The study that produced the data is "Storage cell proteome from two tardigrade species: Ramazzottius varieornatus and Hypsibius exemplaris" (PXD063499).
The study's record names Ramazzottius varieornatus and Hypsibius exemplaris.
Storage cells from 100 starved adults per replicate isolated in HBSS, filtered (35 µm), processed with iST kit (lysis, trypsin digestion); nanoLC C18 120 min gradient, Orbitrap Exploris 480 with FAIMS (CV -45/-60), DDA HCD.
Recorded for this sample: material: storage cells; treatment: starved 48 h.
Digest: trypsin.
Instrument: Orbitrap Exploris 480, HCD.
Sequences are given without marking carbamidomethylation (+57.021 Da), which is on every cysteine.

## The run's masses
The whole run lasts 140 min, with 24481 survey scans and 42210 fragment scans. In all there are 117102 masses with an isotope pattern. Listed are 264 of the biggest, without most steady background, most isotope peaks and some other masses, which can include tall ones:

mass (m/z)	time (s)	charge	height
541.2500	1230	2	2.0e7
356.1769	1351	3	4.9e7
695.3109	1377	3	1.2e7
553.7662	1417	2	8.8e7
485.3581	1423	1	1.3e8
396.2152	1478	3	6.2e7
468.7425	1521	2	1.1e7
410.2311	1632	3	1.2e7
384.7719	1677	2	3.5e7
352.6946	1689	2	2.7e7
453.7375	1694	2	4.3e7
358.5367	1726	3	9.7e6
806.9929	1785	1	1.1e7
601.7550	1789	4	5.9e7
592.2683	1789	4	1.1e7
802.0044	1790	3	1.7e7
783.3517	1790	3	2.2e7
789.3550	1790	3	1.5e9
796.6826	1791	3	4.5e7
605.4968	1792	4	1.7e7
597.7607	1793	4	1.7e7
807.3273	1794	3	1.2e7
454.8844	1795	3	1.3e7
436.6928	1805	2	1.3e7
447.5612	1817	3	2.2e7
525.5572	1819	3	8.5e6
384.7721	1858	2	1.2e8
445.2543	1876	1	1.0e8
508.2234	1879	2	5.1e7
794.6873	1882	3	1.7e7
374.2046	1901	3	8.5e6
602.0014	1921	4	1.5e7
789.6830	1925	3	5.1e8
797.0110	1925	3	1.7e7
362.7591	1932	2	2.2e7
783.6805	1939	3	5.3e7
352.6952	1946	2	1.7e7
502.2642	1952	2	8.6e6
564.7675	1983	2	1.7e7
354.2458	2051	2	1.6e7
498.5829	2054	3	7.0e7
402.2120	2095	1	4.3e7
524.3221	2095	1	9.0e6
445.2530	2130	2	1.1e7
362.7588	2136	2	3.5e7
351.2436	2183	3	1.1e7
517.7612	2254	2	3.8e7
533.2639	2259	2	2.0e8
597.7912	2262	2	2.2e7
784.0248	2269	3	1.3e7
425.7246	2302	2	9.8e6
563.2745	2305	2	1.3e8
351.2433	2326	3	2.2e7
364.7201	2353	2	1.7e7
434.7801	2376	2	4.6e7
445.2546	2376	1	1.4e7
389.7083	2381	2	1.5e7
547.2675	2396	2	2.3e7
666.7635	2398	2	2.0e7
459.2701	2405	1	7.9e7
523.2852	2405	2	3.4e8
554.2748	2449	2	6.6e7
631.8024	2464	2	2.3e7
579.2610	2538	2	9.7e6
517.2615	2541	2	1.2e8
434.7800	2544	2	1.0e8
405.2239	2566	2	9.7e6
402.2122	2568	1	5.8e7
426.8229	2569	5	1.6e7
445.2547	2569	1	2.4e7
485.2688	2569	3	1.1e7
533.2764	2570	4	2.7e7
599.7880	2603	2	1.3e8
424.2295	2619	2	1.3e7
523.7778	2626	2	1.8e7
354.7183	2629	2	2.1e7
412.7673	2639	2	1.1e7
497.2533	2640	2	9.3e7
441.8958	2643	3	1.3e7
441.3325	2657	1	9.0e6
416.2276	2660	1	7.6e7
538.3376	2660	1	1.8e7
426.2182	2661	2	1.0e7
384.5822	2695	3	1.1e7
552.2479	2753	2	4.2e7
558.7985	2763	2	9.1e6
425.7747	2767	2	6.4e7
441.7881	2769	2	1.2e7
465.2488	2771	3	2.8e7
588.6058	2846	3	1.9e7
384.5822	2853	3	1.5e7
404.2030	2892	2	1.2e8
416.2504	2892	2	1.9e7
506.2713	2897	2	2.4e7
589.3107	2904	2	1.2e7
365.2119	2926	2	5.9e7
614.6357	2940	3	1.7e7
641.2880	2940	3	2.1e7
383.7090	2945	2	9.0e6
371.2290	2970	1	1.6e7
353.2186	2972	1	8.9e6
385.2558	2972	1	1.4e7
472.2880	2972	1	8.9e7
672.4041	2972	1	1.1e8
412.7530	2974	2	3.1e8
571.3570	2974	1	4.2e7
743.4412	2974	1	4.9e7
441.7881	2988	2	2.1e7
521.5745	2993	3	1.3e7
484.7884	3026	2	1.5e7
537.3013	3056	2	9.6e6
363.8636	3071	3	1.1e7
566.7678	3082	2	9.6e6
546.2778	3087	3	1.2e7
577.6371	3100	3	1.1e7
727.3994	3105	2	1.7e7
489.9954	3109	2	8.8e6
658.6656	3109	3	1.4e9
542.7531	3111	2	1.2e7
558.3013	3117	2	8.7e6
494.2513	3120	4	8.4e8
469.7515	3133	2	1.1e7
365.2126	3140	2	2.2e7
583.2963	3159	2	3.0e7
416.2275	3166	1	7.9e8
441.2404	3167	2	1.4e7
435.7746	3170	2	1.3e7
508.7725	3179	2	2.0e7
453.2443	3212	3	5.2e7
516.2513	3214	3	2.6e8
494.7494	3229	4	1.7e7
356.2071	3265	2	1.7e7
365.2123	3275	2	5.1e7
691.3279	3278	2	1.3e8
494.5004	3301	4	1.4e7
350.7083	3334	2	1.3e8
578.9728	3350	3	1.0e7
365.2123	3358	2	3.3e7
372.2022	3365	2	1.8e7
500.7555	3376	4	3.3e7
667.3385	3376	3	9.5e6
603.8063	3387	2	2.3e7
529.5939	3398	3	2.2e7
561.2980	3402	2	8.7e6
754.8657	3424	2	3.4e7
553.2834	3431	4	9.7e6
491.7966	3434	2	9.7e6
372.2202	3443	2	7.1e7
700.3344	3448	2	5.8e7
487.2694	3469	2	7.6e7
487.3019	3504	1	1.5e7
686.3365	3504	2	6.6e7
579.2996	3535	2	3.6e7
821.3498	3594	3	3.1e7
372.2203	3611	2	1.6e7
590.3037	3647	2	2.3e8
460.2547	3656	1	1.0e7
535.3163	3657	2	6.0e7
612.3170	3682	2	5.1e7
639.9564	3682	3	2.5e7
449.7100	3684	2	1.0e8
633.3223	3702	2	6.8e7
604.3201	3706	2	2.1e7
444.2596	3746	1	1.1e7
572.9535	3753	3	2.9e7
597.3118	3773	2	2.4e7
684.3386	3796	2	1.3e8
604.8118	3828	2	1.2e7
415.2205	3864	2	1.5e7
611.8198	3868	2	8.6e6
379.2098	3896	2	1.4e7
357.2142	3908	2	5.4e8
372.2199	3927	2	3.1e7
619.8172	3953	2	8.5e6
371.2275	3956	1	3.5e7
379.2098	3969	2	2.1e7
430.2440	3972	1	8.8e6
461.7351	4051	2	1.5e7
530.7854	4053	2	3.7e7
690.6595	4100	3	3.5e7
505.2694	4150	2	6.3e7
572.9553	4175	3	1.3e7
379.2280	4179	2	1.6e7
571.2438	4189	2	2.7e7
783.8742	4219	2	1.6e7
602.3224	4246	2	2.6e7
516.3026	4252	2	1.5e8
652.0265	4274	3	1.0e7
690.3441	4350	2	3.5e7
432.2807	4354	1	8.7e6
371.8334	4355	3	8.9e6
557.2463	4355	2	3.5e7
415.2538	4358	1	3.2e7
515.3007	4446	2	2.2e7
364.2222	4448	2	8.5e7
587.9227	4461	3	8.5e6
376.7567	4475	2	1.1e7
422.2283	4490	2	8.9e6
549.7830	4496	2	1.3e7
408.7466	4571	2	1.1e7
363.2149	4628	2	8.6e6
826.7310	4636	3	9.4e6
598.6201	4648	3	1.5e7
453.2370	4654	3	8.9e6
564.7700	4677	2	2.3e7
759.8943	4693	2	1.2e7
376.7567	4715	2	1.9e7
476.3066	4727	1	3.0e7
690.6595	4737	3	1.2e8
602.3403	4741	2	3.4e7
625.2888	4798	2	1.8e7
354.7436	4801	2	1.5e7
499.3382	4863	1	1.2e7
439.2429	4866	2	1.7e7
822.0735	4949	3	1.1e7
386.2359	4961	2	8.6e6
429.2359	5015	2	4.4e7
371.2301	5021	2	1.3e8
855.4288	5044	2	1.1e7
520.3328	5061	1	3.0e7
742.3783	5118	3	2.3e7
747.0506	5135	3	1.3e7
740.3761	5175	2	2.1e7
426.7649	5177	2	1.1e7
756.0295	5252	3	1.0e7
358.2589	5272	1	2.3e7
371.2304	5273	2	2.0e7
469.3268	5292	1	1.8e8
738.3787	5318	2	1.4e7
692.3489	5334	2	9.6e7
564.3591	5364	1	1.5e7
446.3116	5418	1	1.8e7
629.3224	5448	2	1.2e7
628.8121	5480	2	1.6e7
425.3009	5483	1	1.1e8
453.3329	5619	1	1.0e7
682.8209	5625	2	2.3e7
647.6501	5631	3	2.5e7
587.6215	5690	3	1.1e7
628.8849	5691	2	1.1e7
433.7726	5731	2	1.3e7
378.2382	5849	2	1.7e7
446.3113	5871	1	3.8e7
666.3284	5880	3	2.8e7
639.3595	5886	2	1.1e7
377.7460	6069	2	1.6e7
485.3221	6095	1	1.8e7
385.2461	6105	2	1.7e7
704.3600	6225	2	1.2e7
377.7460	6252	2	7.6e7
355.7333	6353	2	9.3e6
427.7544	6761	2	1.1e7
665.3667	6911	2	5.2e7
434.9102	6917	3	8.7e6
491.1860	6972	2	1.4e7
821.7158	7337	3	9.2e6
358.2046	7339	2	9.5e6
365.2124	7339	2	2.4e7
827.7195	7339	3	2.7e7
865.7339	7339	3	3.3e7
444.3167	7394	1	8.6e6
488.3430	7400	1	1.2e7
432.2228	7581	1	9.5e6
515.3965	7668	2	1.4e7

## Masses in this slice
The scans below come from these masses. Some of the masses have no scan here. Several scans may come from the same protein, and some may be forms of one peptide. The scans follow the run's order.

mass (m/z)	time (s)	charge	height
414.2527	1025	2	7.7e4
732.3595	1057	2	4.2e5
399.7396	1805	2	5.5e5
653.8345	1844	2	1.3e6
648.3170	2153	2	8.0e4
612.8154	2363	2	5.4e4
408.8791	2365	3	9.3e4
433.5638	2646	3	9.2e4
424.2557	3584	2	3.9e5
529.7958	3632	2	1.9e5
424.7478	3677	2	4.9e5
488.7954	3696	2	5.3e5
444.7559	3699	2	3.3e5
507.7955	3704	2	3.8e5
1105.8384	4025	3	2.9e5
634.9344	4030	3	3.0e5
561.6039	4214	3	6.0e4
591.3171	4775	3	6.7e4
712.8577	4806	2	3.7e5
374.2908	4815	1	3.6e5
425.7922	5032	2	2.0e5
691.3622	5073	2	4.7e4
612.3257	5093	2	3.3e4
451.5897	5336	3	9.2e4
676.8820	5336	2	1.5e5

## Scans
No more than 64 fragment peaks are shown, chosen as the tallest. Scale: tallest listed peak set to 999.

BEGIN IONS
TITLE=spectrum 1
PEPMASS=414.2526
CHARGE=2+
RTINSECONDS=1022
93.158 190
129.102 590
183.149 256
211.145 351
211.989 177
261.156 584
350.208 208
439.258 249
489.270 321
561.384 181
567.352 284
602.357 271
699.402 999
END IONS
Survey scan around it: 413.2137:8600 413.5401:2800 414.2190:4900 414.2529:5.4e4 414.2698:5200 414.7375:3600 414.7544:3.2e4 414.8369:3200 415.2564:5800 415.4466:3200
Best candidate: KPILDNK 99%
From: Large ribosomal subunit protein uL5 (BV898_13339, A0A1W0WAY7)
Peak labels:
699.402	y6
129.102	y1-H2O
261.156	y2
211.145	internal-PI
489.270	y4
567.352	b5
602.357	y5
183.149	internal-PI-CO
439.258	internal-PILD
350.208	y6²⁺

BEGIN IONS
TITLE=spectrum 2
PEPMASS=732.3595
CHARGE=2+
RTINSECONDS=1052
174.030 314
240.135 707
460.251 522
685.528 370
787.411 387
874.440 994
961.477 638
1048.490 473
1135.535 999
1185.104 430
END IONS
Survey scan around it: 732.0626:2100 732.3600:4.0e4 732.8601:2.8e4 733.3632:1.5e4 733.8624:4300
Best candidate: LSGASSSSAQQANQK 90%
From: Uncharacterized protein (BV898_03883, A0A1W0X3G7)
Peak labels:
1135.535	y11
874.440	y8
240.135	b3-H2O
961.477	y9
460.251	y4
1048.490	y10
787.411	y7

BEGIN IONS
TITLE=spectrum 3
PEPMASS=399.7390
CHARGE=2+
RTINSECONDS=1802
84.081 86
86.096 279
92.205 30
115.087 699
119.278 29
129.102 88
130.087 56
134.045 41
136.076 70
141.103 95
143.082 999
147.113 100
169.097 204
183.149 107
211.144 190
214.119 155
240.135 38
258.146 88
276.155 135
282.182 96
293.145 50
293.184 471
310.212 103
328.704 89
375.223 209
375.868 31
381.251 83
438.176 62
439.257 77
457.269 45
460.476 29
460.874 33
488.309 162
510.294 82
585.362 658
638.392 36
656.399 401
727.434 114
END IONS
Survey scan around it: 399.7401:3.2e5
Best candidate: AAAPLVEK 99%
From: Large ribosomal subunit protein eL22 (BV898_05108, A0A1W0X0Q1)
Peak labels:
143.082	b2
115.087	a2
585.362	y5
293.184	y5²⁺
656.399	y6
86.096	imm. L/I
375.223	y3
169.097	internal-AP
211.144	internal-PL
488.309	y4
214.119	b3
276.155	y2
727.434	y7
183.149	internal-PL-CO
310.212	internal-PLV
147.113	y1
282.182	internal-APL
141.103	internal-AP-CO
328.704	y6²⁺
129.102	y1-H2O
258.146	y2-H2O
84.081	imm. K-NH3
381.251	internal-APLV
439.257	internal-PLVE
130.087	y1-NH3
240.135	internal-AAP
638.392	y6-H2O

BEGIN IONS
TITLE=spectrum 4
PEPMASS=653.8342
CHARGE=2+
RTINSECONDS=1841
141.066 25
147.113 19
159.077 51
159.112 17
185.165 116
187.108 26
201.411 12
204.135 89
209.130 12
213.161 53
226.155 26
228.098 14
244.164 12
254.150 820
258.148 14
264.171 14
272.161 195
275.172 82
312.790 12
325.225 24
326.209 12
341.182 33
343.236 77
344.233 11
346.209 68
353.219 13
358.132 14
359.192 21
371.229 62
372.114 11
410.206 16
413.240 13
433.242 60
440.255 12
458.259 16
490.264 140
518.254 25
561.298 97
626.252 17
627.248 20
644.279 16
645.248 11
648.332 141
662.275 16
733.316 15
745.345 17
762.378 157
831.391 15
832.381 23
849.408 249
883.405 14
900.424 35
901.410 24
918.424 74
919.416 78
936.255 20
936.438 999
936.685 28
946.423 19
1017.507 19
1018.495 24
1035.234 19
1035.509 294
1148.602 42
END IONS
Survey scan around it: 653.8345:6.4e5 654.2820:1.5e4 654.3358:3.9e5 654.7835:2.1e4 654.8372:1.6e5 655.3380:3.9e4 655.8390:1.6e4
Best candidate: GTLVSSNSAGSAAGK 99%
From: Uncharacterized protein (BV898_03883, A0A1W0X3G7)
Peak labels:
936.438	y11
254.150	b3-H2O
1035.509	y12
849.408	y10
272.161	b3
762.378	y9
648.332	y8
490.264	y6
185.165	internal-LV-CO
561.298	y7
204.135	y2
275.172	y3
919.416	y11-NH3
343.236	a4
918.424	y11-H2O
346.209	y4
371.229	b4
433.242	y5
213.161	internal-LV
159.077	b2
1148.602	y13
187.108	y2-NH3
141.066	b2-H2O
518.254	y12²⁺
832.381	y10-NH3
1017.507	y12-H2O
147.113	y1
745.345	y9-NH3
458.259	b5
831.391	y10-H2O
258.148	y3-NH3
353.219	b4-H2O
244.164	a3
440.255	b5-H2O

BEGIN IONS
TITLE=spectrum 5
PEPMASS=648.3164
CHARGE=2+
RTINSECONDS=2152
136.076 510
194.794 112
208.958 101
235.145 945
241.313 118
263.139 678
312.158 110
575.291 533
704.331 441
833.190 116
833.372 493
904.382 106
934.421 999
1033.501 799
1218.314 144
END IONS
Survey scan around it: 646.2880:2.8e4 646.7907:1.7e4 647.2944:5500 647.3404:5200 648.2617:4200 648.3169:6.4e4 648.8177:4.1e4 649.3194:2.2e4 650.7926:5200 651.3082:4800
Best candidate: YVVTEEGGSQAR 90%
From: Protein transport protein SEC23 (BV898_07211, A0A1W0WUA1)
Peak labels:
934.421	y9
235.145	a2
1033.501	y10
263.139	b2
575.291	y6
136.076	imm. Y
833.372	y8
704.331	y7

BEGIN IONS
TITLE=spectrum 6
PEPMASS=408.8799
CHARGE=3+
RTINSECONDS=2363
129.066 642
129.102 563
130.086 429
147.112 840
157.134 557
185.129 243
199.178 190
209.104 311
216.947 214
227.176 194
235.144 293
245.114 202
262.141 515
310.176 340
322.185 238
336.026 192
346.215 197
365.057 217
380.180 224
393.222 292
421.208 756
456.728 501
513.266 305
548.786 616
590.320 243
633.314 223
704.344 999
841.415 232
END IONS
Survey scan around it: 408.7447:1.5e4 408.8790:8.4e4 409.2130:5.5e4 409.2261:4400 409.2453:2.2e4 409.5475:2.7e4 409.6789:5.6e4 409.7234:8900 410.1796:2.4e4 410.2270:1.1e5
Best candidate: GAALAHAIEEDK 99%
From: Aromatic-L-amino-acid decarboxylase (BV898_02679, A0A1W0X856)
Peak labels:
704.344	y6
147.112	y1
421.208	y7²⁺
129.066	b2
548.786	y10²⁺
129.102	y1-H2O
157.134	internal-AL-CO
262.141	y2
456.728	y8²⁺
130.086	y1-NH3
209.104	internal-AH
513.266	y9²⁺
393.222	internal-ALAH
185.129	internal-AL
841.415	y7
633.314	y5
245.114	y2-NH3

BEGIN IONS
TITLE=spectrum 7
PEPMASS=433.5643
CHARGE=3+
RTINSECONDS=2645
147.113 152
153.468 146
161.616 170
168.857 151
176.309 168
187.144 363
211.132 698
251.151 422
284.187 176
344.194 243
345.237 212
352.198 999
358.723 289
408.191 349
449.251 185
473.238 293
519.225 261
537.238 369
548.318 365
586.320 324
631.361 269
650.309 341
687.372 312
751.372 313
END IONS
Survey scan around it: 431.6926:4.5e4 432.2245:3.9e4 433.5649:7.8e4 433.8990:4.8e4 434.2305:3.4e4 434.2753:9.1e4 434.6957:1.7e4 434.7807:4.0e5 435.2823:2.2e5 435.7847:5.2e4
Best candidate: HLTPVTLEM(+15.99)GGK 99%
From: Aldehyde dehydrogenase (BV898_02537, A0A1W0X7B2)
Peak labels:
352.198	b3
251.151	b2
537.238	y5
548.318	b5
408.191	y4
650.309	y6
586.320	y6-CH4SO
751.372	y7
687.372	y7-CH4SO
473.238	y5-CH4SO
631.361	b6-H2O
519.225	y5-H2O
344.194	y4-CH4SO
449.251	b4
147.113	y1

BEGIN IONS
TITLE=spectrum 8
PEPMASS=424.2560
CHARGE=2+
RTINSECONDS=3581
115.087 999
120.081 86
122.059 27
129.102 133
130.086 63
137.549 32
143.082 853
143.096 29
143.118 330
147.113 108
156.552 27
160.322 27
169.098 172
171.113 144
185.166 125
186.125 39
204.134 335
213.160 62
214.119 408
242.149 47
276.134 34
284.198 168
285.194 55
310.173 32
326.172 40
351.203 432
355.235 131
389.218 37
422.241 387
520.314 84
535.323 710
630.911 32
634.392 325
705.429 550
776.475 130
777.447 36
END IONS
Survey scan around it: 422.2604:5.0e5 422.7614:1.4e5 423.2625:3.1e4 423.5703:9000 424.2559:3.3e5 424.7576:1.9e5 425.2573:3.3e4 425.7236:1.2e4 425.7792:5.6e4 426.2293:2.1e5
Best candidate: AAAVLAFGK 99%
From: Guanine nucleotide-binding protein G(s) subunit alpha (BV898_10898, A0A1W0WI49)
Peak labels:
115.087	a2
143.082	b2
535.323	y5
705.429	y7
351.203	y3
214.119	b3
422.241	y4
204.134	y2
143.118	internal-AV-CO
634.392	y6
284.198	internal-AVL
171.113	internal-AV
129.102	y1-H2O
355.235	internal-AAVL
776.475	y8
185.166	internal-VL-CO
147.113	y1
120.081	imm. F
130.086	y1-NH3
213.160	internal-VL
242.149	internal-AAV
186.125	a3
389.218	internal-LAFG
276.134	internal-AFG

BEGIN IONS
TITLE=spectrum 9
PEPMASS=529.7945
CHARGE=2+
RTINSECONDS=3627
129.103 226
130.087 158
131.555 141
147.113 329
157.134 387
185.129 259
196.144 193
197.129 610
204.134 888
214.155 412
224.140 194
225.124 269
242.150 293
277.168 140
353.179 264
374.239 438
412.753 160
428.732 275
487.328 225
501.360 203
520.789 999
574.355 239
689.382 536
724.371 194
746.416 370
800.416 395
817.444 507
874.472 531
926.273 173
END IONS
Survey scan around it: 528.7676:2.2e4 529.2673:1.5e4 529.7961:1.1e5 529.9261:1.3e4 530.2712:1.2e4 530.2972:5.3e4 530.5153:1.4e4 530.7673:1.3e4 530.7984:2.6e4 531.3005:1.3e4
Best candidate: QLQDSLGLGK 99%
From: Protein transport protein SEC23 (BV898_07211, A0A1W0WUA1)
Peak labels:
520.789	parent-H2O²⁺
204.134	y2
689.382	y7
817.444	y8
374.239	y4
214.155	a2
800.416	y8-NH3
147.113	y1
242.150	b2
225.124	b2-NH3
353.179	b3-NH3
574.355	y6
129.103	y1-H2O
487.328	y5
724.371	b7-H2O
224.140	b2-H2O
130.087	y1-NH3

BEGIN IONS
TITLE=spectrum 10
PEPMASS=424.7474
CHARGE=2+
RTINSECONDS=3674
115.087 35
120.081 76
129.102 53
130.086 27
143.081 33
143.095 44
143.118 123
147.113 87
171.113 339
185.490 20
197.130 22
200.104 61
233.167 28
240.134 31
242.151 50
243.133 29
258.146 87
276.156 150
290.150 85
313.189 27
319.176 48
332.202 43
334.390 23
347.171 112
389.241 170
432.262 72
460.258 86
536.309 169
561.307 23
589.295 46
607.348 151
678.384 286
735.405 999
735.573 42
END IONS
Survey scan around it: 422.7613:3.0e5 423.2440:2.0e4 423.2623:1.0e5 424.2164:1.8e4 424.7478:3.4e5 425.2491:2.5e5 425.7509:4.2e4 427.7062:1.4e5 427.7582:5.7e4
Best candidate: LGAAFLEK 99%
From: Guanine nucleotide-binding protein G(s) subunit alpha (BV898_10898, A0A1W0WI49)
Peak labels:
735.405	y7
171.113	b2
678.384	y6
389.241	y3
536.309	y4
607.348	y5
276.156	y2
143.118	a2
347.171	internal-GAAF
258.146	y2-H2O
147.113	y1
460.258	b5
290.150	internal-AAF
120.081	imm. F
432.262	a5
200.104	internal-GAA
129.102	y1-H2O
242.151	b3
115.087	internal-AA-CO
143.081	internal-AA
243.133	internal-LE
313.189	b4
130.086	y1-NH3

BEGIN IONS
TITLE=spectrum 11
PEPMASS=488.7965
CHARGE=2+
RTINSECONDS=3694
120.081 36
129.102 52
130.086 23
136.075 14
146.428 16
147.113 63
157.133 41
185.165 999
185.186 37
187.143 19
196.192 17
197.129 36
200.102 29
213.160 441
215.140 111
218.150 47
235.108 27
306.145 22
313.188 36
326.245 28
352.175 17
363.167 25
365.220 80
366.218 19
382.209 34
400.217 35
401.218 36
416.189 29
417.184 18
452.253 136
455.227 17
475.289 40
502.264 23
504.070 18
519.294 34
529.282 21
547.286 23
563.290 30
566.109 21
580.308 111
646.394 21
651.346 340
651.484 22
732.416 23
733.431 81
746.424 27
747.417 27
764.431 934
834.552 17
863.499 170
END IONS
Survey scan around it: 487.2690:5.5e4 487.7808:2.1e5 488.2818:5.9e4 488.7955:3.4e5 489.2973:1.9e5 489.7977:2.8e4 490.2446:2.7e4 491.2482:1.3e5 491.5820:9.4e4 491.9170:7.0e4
Best candidate: IVLAQSFAK 99%
From: Guanine nucleotide-binding protein G(s) subunit alpha (BV898_10898, A0A1W0WI49)
Peak labels:
185.165	a2
764.431	y7
213.160	b2
651.346	y6
863.499	y8
452.253	y4
580.308	y5
365.220	y3
147.113	y1
129.102	y1-H2O
218.150	y2
120.081	imm. F
313.188	internal-LAQ
400.217	internal-LAQS
563.290	y5-NH3
200.102	internal-AQ
326.245	b3
746.424	y7-H2O
235.108	internal-SF
363.167	internal-QSF
130.086	y1-NH3
306.145	internal-SFA

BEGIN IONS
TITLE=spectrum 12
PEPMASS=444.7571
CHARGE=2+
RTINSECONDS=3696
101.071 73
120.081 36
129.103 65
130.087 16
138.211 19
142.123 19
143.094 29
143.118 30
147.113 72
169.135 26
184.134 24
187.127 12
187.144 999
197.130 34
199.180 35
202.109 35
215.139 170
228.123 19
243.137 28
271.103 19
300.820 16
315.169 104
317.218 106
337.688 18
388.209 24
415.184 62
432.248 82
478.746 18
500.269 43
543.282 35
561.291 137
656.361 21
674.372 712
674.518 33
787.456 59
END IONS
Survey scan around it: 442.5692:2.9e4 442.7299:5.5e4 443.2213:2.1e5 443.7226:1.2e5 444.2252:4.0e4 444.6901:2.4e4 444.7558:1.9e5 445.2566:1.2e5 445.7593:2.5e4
Best candidate: TLLEDGLK 98%
From: Guanine nucleotide-binding protein G(s) subunit alpha (BV898_10898, A0A1W0WI49)
Peak labels:
187.144	a2
674.372	y6
215.139	b2
561.291	y5
317.218	y3
432.248	y4
147.113	y1
129.103	y1-H2O
415.184	internal-LEDG
787.456	y7
543.282	y5-H2O
197.130	b2-H2O
656.361	y6-H2O
337.688	y6²⁺
130.087	y1-NH3

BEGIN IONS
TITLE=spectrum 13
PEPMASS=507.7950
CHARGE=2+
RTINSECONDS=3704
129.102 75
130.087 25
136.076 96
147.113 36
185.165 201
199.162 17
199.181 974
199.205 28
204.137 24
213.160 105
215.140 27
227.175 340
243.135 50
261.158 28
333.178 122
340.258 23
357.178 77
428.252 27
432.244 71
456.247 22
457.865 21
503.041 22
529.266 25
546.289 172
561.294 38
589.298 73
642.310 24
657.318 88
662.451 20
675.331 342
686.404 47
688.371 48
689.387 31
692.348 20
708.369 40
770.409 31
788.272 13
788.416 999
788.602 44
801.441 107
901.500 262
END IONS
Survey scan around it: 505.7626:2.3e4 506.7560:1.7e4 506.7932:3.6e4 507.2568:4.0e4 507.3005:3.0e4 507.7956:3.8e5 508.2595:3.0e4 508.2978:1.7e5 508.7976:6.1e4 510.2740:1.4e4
Best candidate: LLLENVGEK 98%
From: glutathione transferase (BV898_04248, A0A1W0X2G1)
Peak labels:
788.416	y7
199.181	a2
675.331	y6
227.175	b2
901.500	y8
546.289	y5
333.178	y3
657.318	y6-H2O
357.178	internal-LEN
129.102	y1-H2O
432.244	y4
243.135	internal-LE
147.113	y1
770.409	y7-H2O
215.140	internal-LE-CO
529.266	y5-NH3
130.087	y1-NH3
340.258	b3
456.247	internal-LENV

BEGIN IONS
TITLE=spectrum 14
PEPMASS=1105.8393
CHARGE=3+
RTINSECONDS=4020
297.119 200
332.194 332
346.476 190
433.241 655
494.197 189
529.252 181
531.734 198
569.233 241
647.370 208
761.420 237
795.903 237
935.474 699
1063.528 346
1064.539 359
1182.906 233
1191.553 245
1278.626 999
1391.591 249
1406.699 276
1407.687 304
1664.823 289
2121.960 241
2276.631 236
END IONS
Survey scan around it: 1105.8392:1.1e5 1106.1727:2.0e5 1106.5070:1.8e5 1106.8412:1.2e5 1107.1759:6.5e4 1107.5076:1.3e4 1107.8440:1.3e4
Best candidate: QGQSQGSSAATGDGSADFGSLQSQQSSNTLTNAK 60% or other 40%
From: Uncharacterized protein (BV898_03883, A0A1W0X3G7), if the peptide is right
Peak labels:
1278.626	y12
935.474	y9
433.241	y4
1064.539	y10 iso1
1063.528	y10
332.194	y3
1406.699	y13
569.233	b6-NH3
761.420	y7
647.370	y6
297.119	b3-NH3

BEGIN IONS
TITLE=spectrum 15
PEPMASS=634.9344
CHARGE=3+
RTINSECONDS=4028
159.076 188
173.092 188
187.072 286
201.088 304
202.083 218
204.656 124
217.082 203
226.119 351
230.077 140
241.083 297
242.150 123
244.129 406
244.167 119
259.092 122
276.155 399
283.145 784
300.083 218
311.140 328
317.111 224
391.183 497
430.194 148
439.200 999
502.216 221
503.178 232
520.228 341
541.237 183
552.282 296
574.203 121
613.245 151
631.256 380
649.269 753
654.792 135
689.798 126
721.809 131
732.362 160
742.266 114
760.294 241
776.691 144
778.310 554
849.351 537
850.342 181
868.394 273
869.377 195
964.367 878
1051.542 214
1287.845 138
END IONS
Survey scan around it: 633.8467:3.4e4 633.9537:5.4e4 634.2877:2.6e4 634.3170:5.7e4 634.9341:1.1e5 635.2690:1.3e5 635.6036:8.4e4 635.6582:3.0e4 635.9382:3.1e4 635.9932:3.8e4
Best candidate: YFQISNDADAEEEDKE 99%
From: Large ribosomal subunit protein eL22 (BV898_05108, A0A1W0X0Q1)
Peak labels:
439.200	b3
964.367	y8
283.145	a2
649.269	y5
778.310	y6
849.351	y7
391.183	y3
244.129	internal-DK
276.155	y2
631.256	y5-H2O
520.228	y4
311.140	b2
201.088	internal-AE
241.083	internal-EE-H2O
552.282	b4
187.072	internal-DA
868.394	b7
760.294	y6-H2O
317.111	internal-SND
502.216	y4-H2O
202.083	internal-SN
869.377	b15-H2O²⁺
173.092	internal-AE-CO
159.076	internal-DA-CO
430.194	internal-ISND
230.077	internal-ND
242.150	internal-QI
259.092	internal-EE

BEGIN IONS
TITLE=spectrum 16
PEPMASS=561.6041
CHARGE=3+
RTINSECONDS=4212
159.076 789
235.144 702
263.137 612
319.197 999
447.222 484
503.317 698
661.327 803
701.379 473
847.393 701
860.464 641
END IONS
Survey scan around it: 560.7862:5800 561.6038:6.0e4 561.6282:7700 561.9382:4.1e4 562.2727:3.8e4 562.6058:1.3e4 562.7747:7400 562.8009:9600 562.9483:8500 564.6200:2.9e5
Best candidate: SPVYVDADADM(+15.99)ALTAK 90%
From: Aldehyde dehydrogenase (BV898_02537, A0A1W0X7B2)
Peak labels:
319.197	y3
661.327	b6
235.144	internal-VY-CO
847.393	b8
503.317	y5
263.137	internal-VY
447.222	b4
701.379	y7-CH4SO

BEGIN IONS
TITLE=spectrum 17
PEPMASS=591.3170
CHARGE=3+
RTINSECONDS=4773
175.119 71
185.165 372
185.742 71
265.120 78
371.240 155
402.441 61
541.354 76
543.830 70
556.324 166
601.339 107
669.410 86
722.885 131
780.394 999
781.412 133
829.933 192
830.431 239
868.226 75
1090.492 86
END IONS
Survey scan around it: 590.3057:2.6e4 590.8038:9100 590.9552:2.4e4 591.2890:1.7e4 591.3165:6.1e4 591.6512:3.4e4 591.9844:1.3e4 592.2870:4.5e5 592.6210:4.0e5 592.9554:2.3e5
Best candidate: LVDQDDRFEIAVPVR 99%
From: Aromatic-L-amino-acid decarboxylase (BV898_02679, A0A1W0X856)
Peak labels:
780.394	y13²⁺
185.165	a2
830.431	y14²⁺ iso1
829.933	y14²⁺
371.240	y3
722.885	y12²⁺
601.339	y10²⁺
541.354	y5
175.119	y1
543.830	y9²⁺

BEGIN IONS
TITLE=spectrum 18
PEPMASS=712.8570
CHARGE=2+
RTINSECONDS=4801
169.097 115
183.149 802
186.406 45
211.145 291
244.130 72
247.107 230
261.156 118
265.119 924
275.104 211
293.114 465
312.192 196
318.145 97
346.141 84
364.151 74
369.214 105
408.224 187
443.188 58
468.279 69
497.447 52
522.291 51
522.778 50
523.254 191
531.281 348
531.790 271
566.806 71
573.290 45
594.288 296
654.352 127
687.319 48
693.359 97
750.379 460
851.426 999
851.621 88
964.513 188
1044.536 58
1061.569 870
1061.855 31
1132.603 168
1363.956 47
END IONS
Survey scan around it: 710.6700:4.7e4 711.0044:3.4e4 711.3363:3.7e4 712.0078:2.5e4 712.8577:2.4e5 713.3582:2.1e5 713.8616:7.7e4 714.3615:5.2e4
Best candidate: EYAPITGVADFNK 99%
From: Guanine nucleotide-binding protein G(s) subunit alpha (BV898_10898, A0A1W0WI49)
Peak labels:
851.426	y8
265.119	a2
1061.569	y10
183.149	internal-PI-CO
293.114	b2
750.379	y7
531.281	y10²⁺
594.288	y5
211.145	internal-PI
275.104	b2-H2O
312.192	internal-PIT
523.254	y4
964.513	y9
408.224	y3
1132.603	y11
261.156	y2
169.097	internal-AP
369.214	internal-PITG
693.359	y6
346.141	b3-H2O
364.151	b3
244.130	y2-NH3
566.806	y11²⁺
468.279	internal-PITGV
1044.536	y10-NH3
522.778	y10-NH3²⁺

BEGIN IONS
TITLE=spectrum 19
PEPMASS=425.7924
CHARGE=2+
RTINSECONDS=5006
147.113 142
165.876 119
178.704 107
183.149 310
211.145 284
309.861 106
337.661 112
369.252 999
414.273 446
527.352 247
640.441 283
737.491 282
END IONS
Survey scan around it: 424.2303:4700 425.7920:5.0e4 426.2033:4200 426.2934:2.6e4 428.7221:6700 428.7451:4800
Best candidate: IPLLPGIK 95%
From: glutathione transferase (BV898_04248, A0A1W0X2G1)
Peak labels:
369.252	y7²⁺
414.273	y4
183.149	a2
211.145	b2
640.441	y6
737.491	y7
527.352	y5
147.113	y1

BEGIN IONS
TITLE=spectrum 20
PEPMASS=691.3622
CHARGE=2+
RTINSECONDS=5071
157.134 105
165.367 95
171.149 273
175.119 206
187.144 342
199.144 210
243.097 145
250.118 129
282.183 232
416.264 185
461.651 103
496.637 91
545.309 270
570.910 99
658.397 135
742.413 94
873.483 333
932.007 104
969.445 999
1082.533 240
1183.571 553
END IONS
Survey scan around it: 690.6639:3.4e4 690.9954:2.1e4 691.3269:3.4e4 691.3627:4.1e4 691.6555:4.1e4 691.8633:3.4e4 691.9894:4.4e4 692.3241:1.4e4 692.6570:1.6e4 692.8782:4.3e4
Best candidate: VVTIGYW(+31.99)DQIR 85% or other 15%
From: glutathione transferase (BV898_04248, A0A1W0X2G1)
Peak labels:
969.445	y7
1183.571	y9
171.149	a2
1082.533	y8
282.183	b3-H2O
199.144	b2
175.119	y1
416.264	y3

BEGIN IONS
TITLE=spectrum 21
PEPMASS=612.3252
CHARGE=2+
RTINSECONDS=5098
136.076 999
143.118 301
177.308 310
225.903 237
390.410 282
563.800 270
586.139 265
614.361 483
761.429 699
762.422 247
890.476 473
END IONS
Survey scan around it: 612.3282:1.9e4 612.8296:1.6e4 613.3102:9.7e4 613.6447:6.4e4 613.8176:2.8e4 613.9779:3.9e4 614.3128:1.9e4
Best candidate: GLYEFSPAAIR 90%
From: Protein transport protein Sec24C (BV898_01362, A0A1W0XBY5)
Peak labels:
136.076	imm. Y
761.429	y7
614.361	y6
890.476	y8
143.118	a2

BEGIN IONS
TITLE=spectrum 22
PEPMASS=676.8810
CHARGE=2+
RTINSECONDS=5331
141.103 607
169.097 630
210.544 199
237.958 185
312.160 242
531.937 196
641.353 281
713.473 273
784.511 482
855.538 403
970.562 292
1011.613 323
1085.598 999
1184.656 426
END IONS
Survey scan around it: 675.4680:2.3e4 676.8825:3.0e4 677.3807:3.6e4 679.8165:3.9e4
Best candidate: APVDDAALILQAR 99%
From: Protein transport protein SEC23 (BV898_07211, A0A1W0WUA1)
Peak labels:
1085.598	y10
169.097	b2
141.103	a2
784.511	y7
1184.656	y11
855.538	y8
970.562	y9
641.353	y12²⁺
713.473	y6

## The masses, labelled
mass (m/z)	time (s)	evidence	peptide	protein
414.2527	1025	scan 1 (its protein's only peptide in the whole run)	KPILDNK	Large ribosomal subunit protein uL5 (A0A1W0WAY7) (rests on one peptide)
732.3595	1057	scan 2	LSGASSSSAQQANQK	Uncharacterized protein (A0A1W0X3G7)
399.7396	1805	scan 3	AAAPLVEK	Large ribosomal subunit protein eL22 (A0A1W0X0Q1)
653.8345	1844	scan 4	GTLVSSNSAGSAAGK	Uncharacterized protein (A0A1W0X3G7)
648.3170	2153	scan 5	YVVTEEGGSQAR	Protein transport protein SEC23 (A0A1W0WUA1)
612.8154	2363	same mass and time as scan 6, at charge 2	GAALAHAIEEDK	Aromatic-L-amino-acid decarboxylase (A0A1W0X856)
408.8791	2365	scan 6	GAALAHAIEEDK	Aromatic-L-amino-acid decarboxylase (A0A1W0X856)
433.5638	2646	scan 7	HLTPVTLEM(+15.99)GGK	Aldehyde dehydrogenase (A0A1W0X7B2)
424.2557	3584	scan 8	AAAVLAFGK	Guanine nucleotide-binding protein G(s) subunit alpha (A0A1W0WI49)
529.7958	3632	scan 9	QLQDSLGLGK	Protein transport protein SEC23 (A0A1W0WUA1)
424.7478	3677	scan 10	LGAAFLEK	Guanine nucleotide-binding protein G(s) subunit alpha (A0A1W0WI49)
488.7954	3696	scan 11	IVLAQSFAK	Guanine nucleotide-binding protein G(s) subunit alpha (A0A1W0WI49)
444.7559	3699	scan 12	TLLEDGLK	Guanine nucleotide-binding protein G(s) subunit alpha (A0A1W0WI49)
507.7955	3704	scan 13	LLLENVGEK	glutathione transferase (A0A1W0X2G1)
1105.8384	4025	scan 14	QGQSQGSSAATGDGSADFGSLQSQQSSNTLTNAK (uncertain)	Uncharacterized protein (A0A1W0X3G7), if the peptide is right
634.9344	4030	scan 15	YFQISNDADAEEEDKE	Large ribosomal subunit protein eL22 (A0A1W0X0Q1)
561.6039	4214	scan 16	SPVYVDADADM(+15.99)ALTAK	Aldehyde dehydrogenase (A0A1W0X7B2)
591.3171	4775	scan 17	LVDQDDRFEIAVPVR	Aromatic-L-amino-acid decarboxylase (A0A1W0X856)
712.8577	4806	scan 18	EYAPITGVADFNK	Guanine nucleotide-binding protein G(s) subunit alpha (A0A1W0WI49)
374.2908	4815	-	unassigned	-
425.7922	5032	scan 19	IPLLPGIK	glutathione transferase (A0A1W0X2G1)
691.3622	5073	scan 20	VVTIGYW(+31.99)DQIR	glutathione transferase (A0A1W0X2G1)
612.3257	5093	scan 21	GLYEFSPAAIR	Protein transport protein Sec24C (A0A1W0XBY5)
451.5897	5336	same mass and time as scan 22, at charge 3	APVDDAALILQAR	Protein transport protein SEC23 (A0A1W0WUA1)
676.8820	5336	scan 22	APVDDAALILQAR	Protein transport protein SEC23 (A0A1W0WUA1)

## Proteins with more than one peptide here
- Scans 2 and 4: 2 peptides of Uncharacterized protein (BV898_03883, A0A1W0X3G7). These scans cover residues 281-295 and 300-314 of its 327 residues. Scan 14 may belong here too.
- Scans 3 and 15: 2 peptides of Large ribosomal subunit protein eL22 (BV898_05108, A0A1W0X0Q1). These scans cover residues 80-87 and 236-251 of its 251 residues.
- Scans 5, 9 and 22: 3 peptides of Protein transport protein SEC23 (BV898_07211, A0A1W0WUA1). These scans cover residues 278-287, 774-786 and 792-803 of its 855 residues.
- Scans 6 and 17: 2 peptides of Aromatic-L-amino-acid decarboxylase (BV898_02679, A0A1W0X856). These scans cover residues 219-230 and 391-405 of its 494 residues.
- Scans 7 and 16: 2 peptides of Aldehyde dehydrogenase (BV898_02537, A0A1W0X7B2). These scans cover residues 219-246 of its 525 residues.
- Scans 8, 10, 11, 12 and 18: 5 peptides of Guanine nucleotide-binding protein G(s) subunit alpha (BV898_10898, A0A1W0WI49). These scans cover residues 27-48, 72-79, 203-211 and 288-295 of its 906 residues.
- Scans 13, 19 and 20: 3 peptides of glutathione transferase (BV898_04248, A0A1W0X2G1). These scans cover residues 2-12, 20-28 and 186-193 of its 220 residues.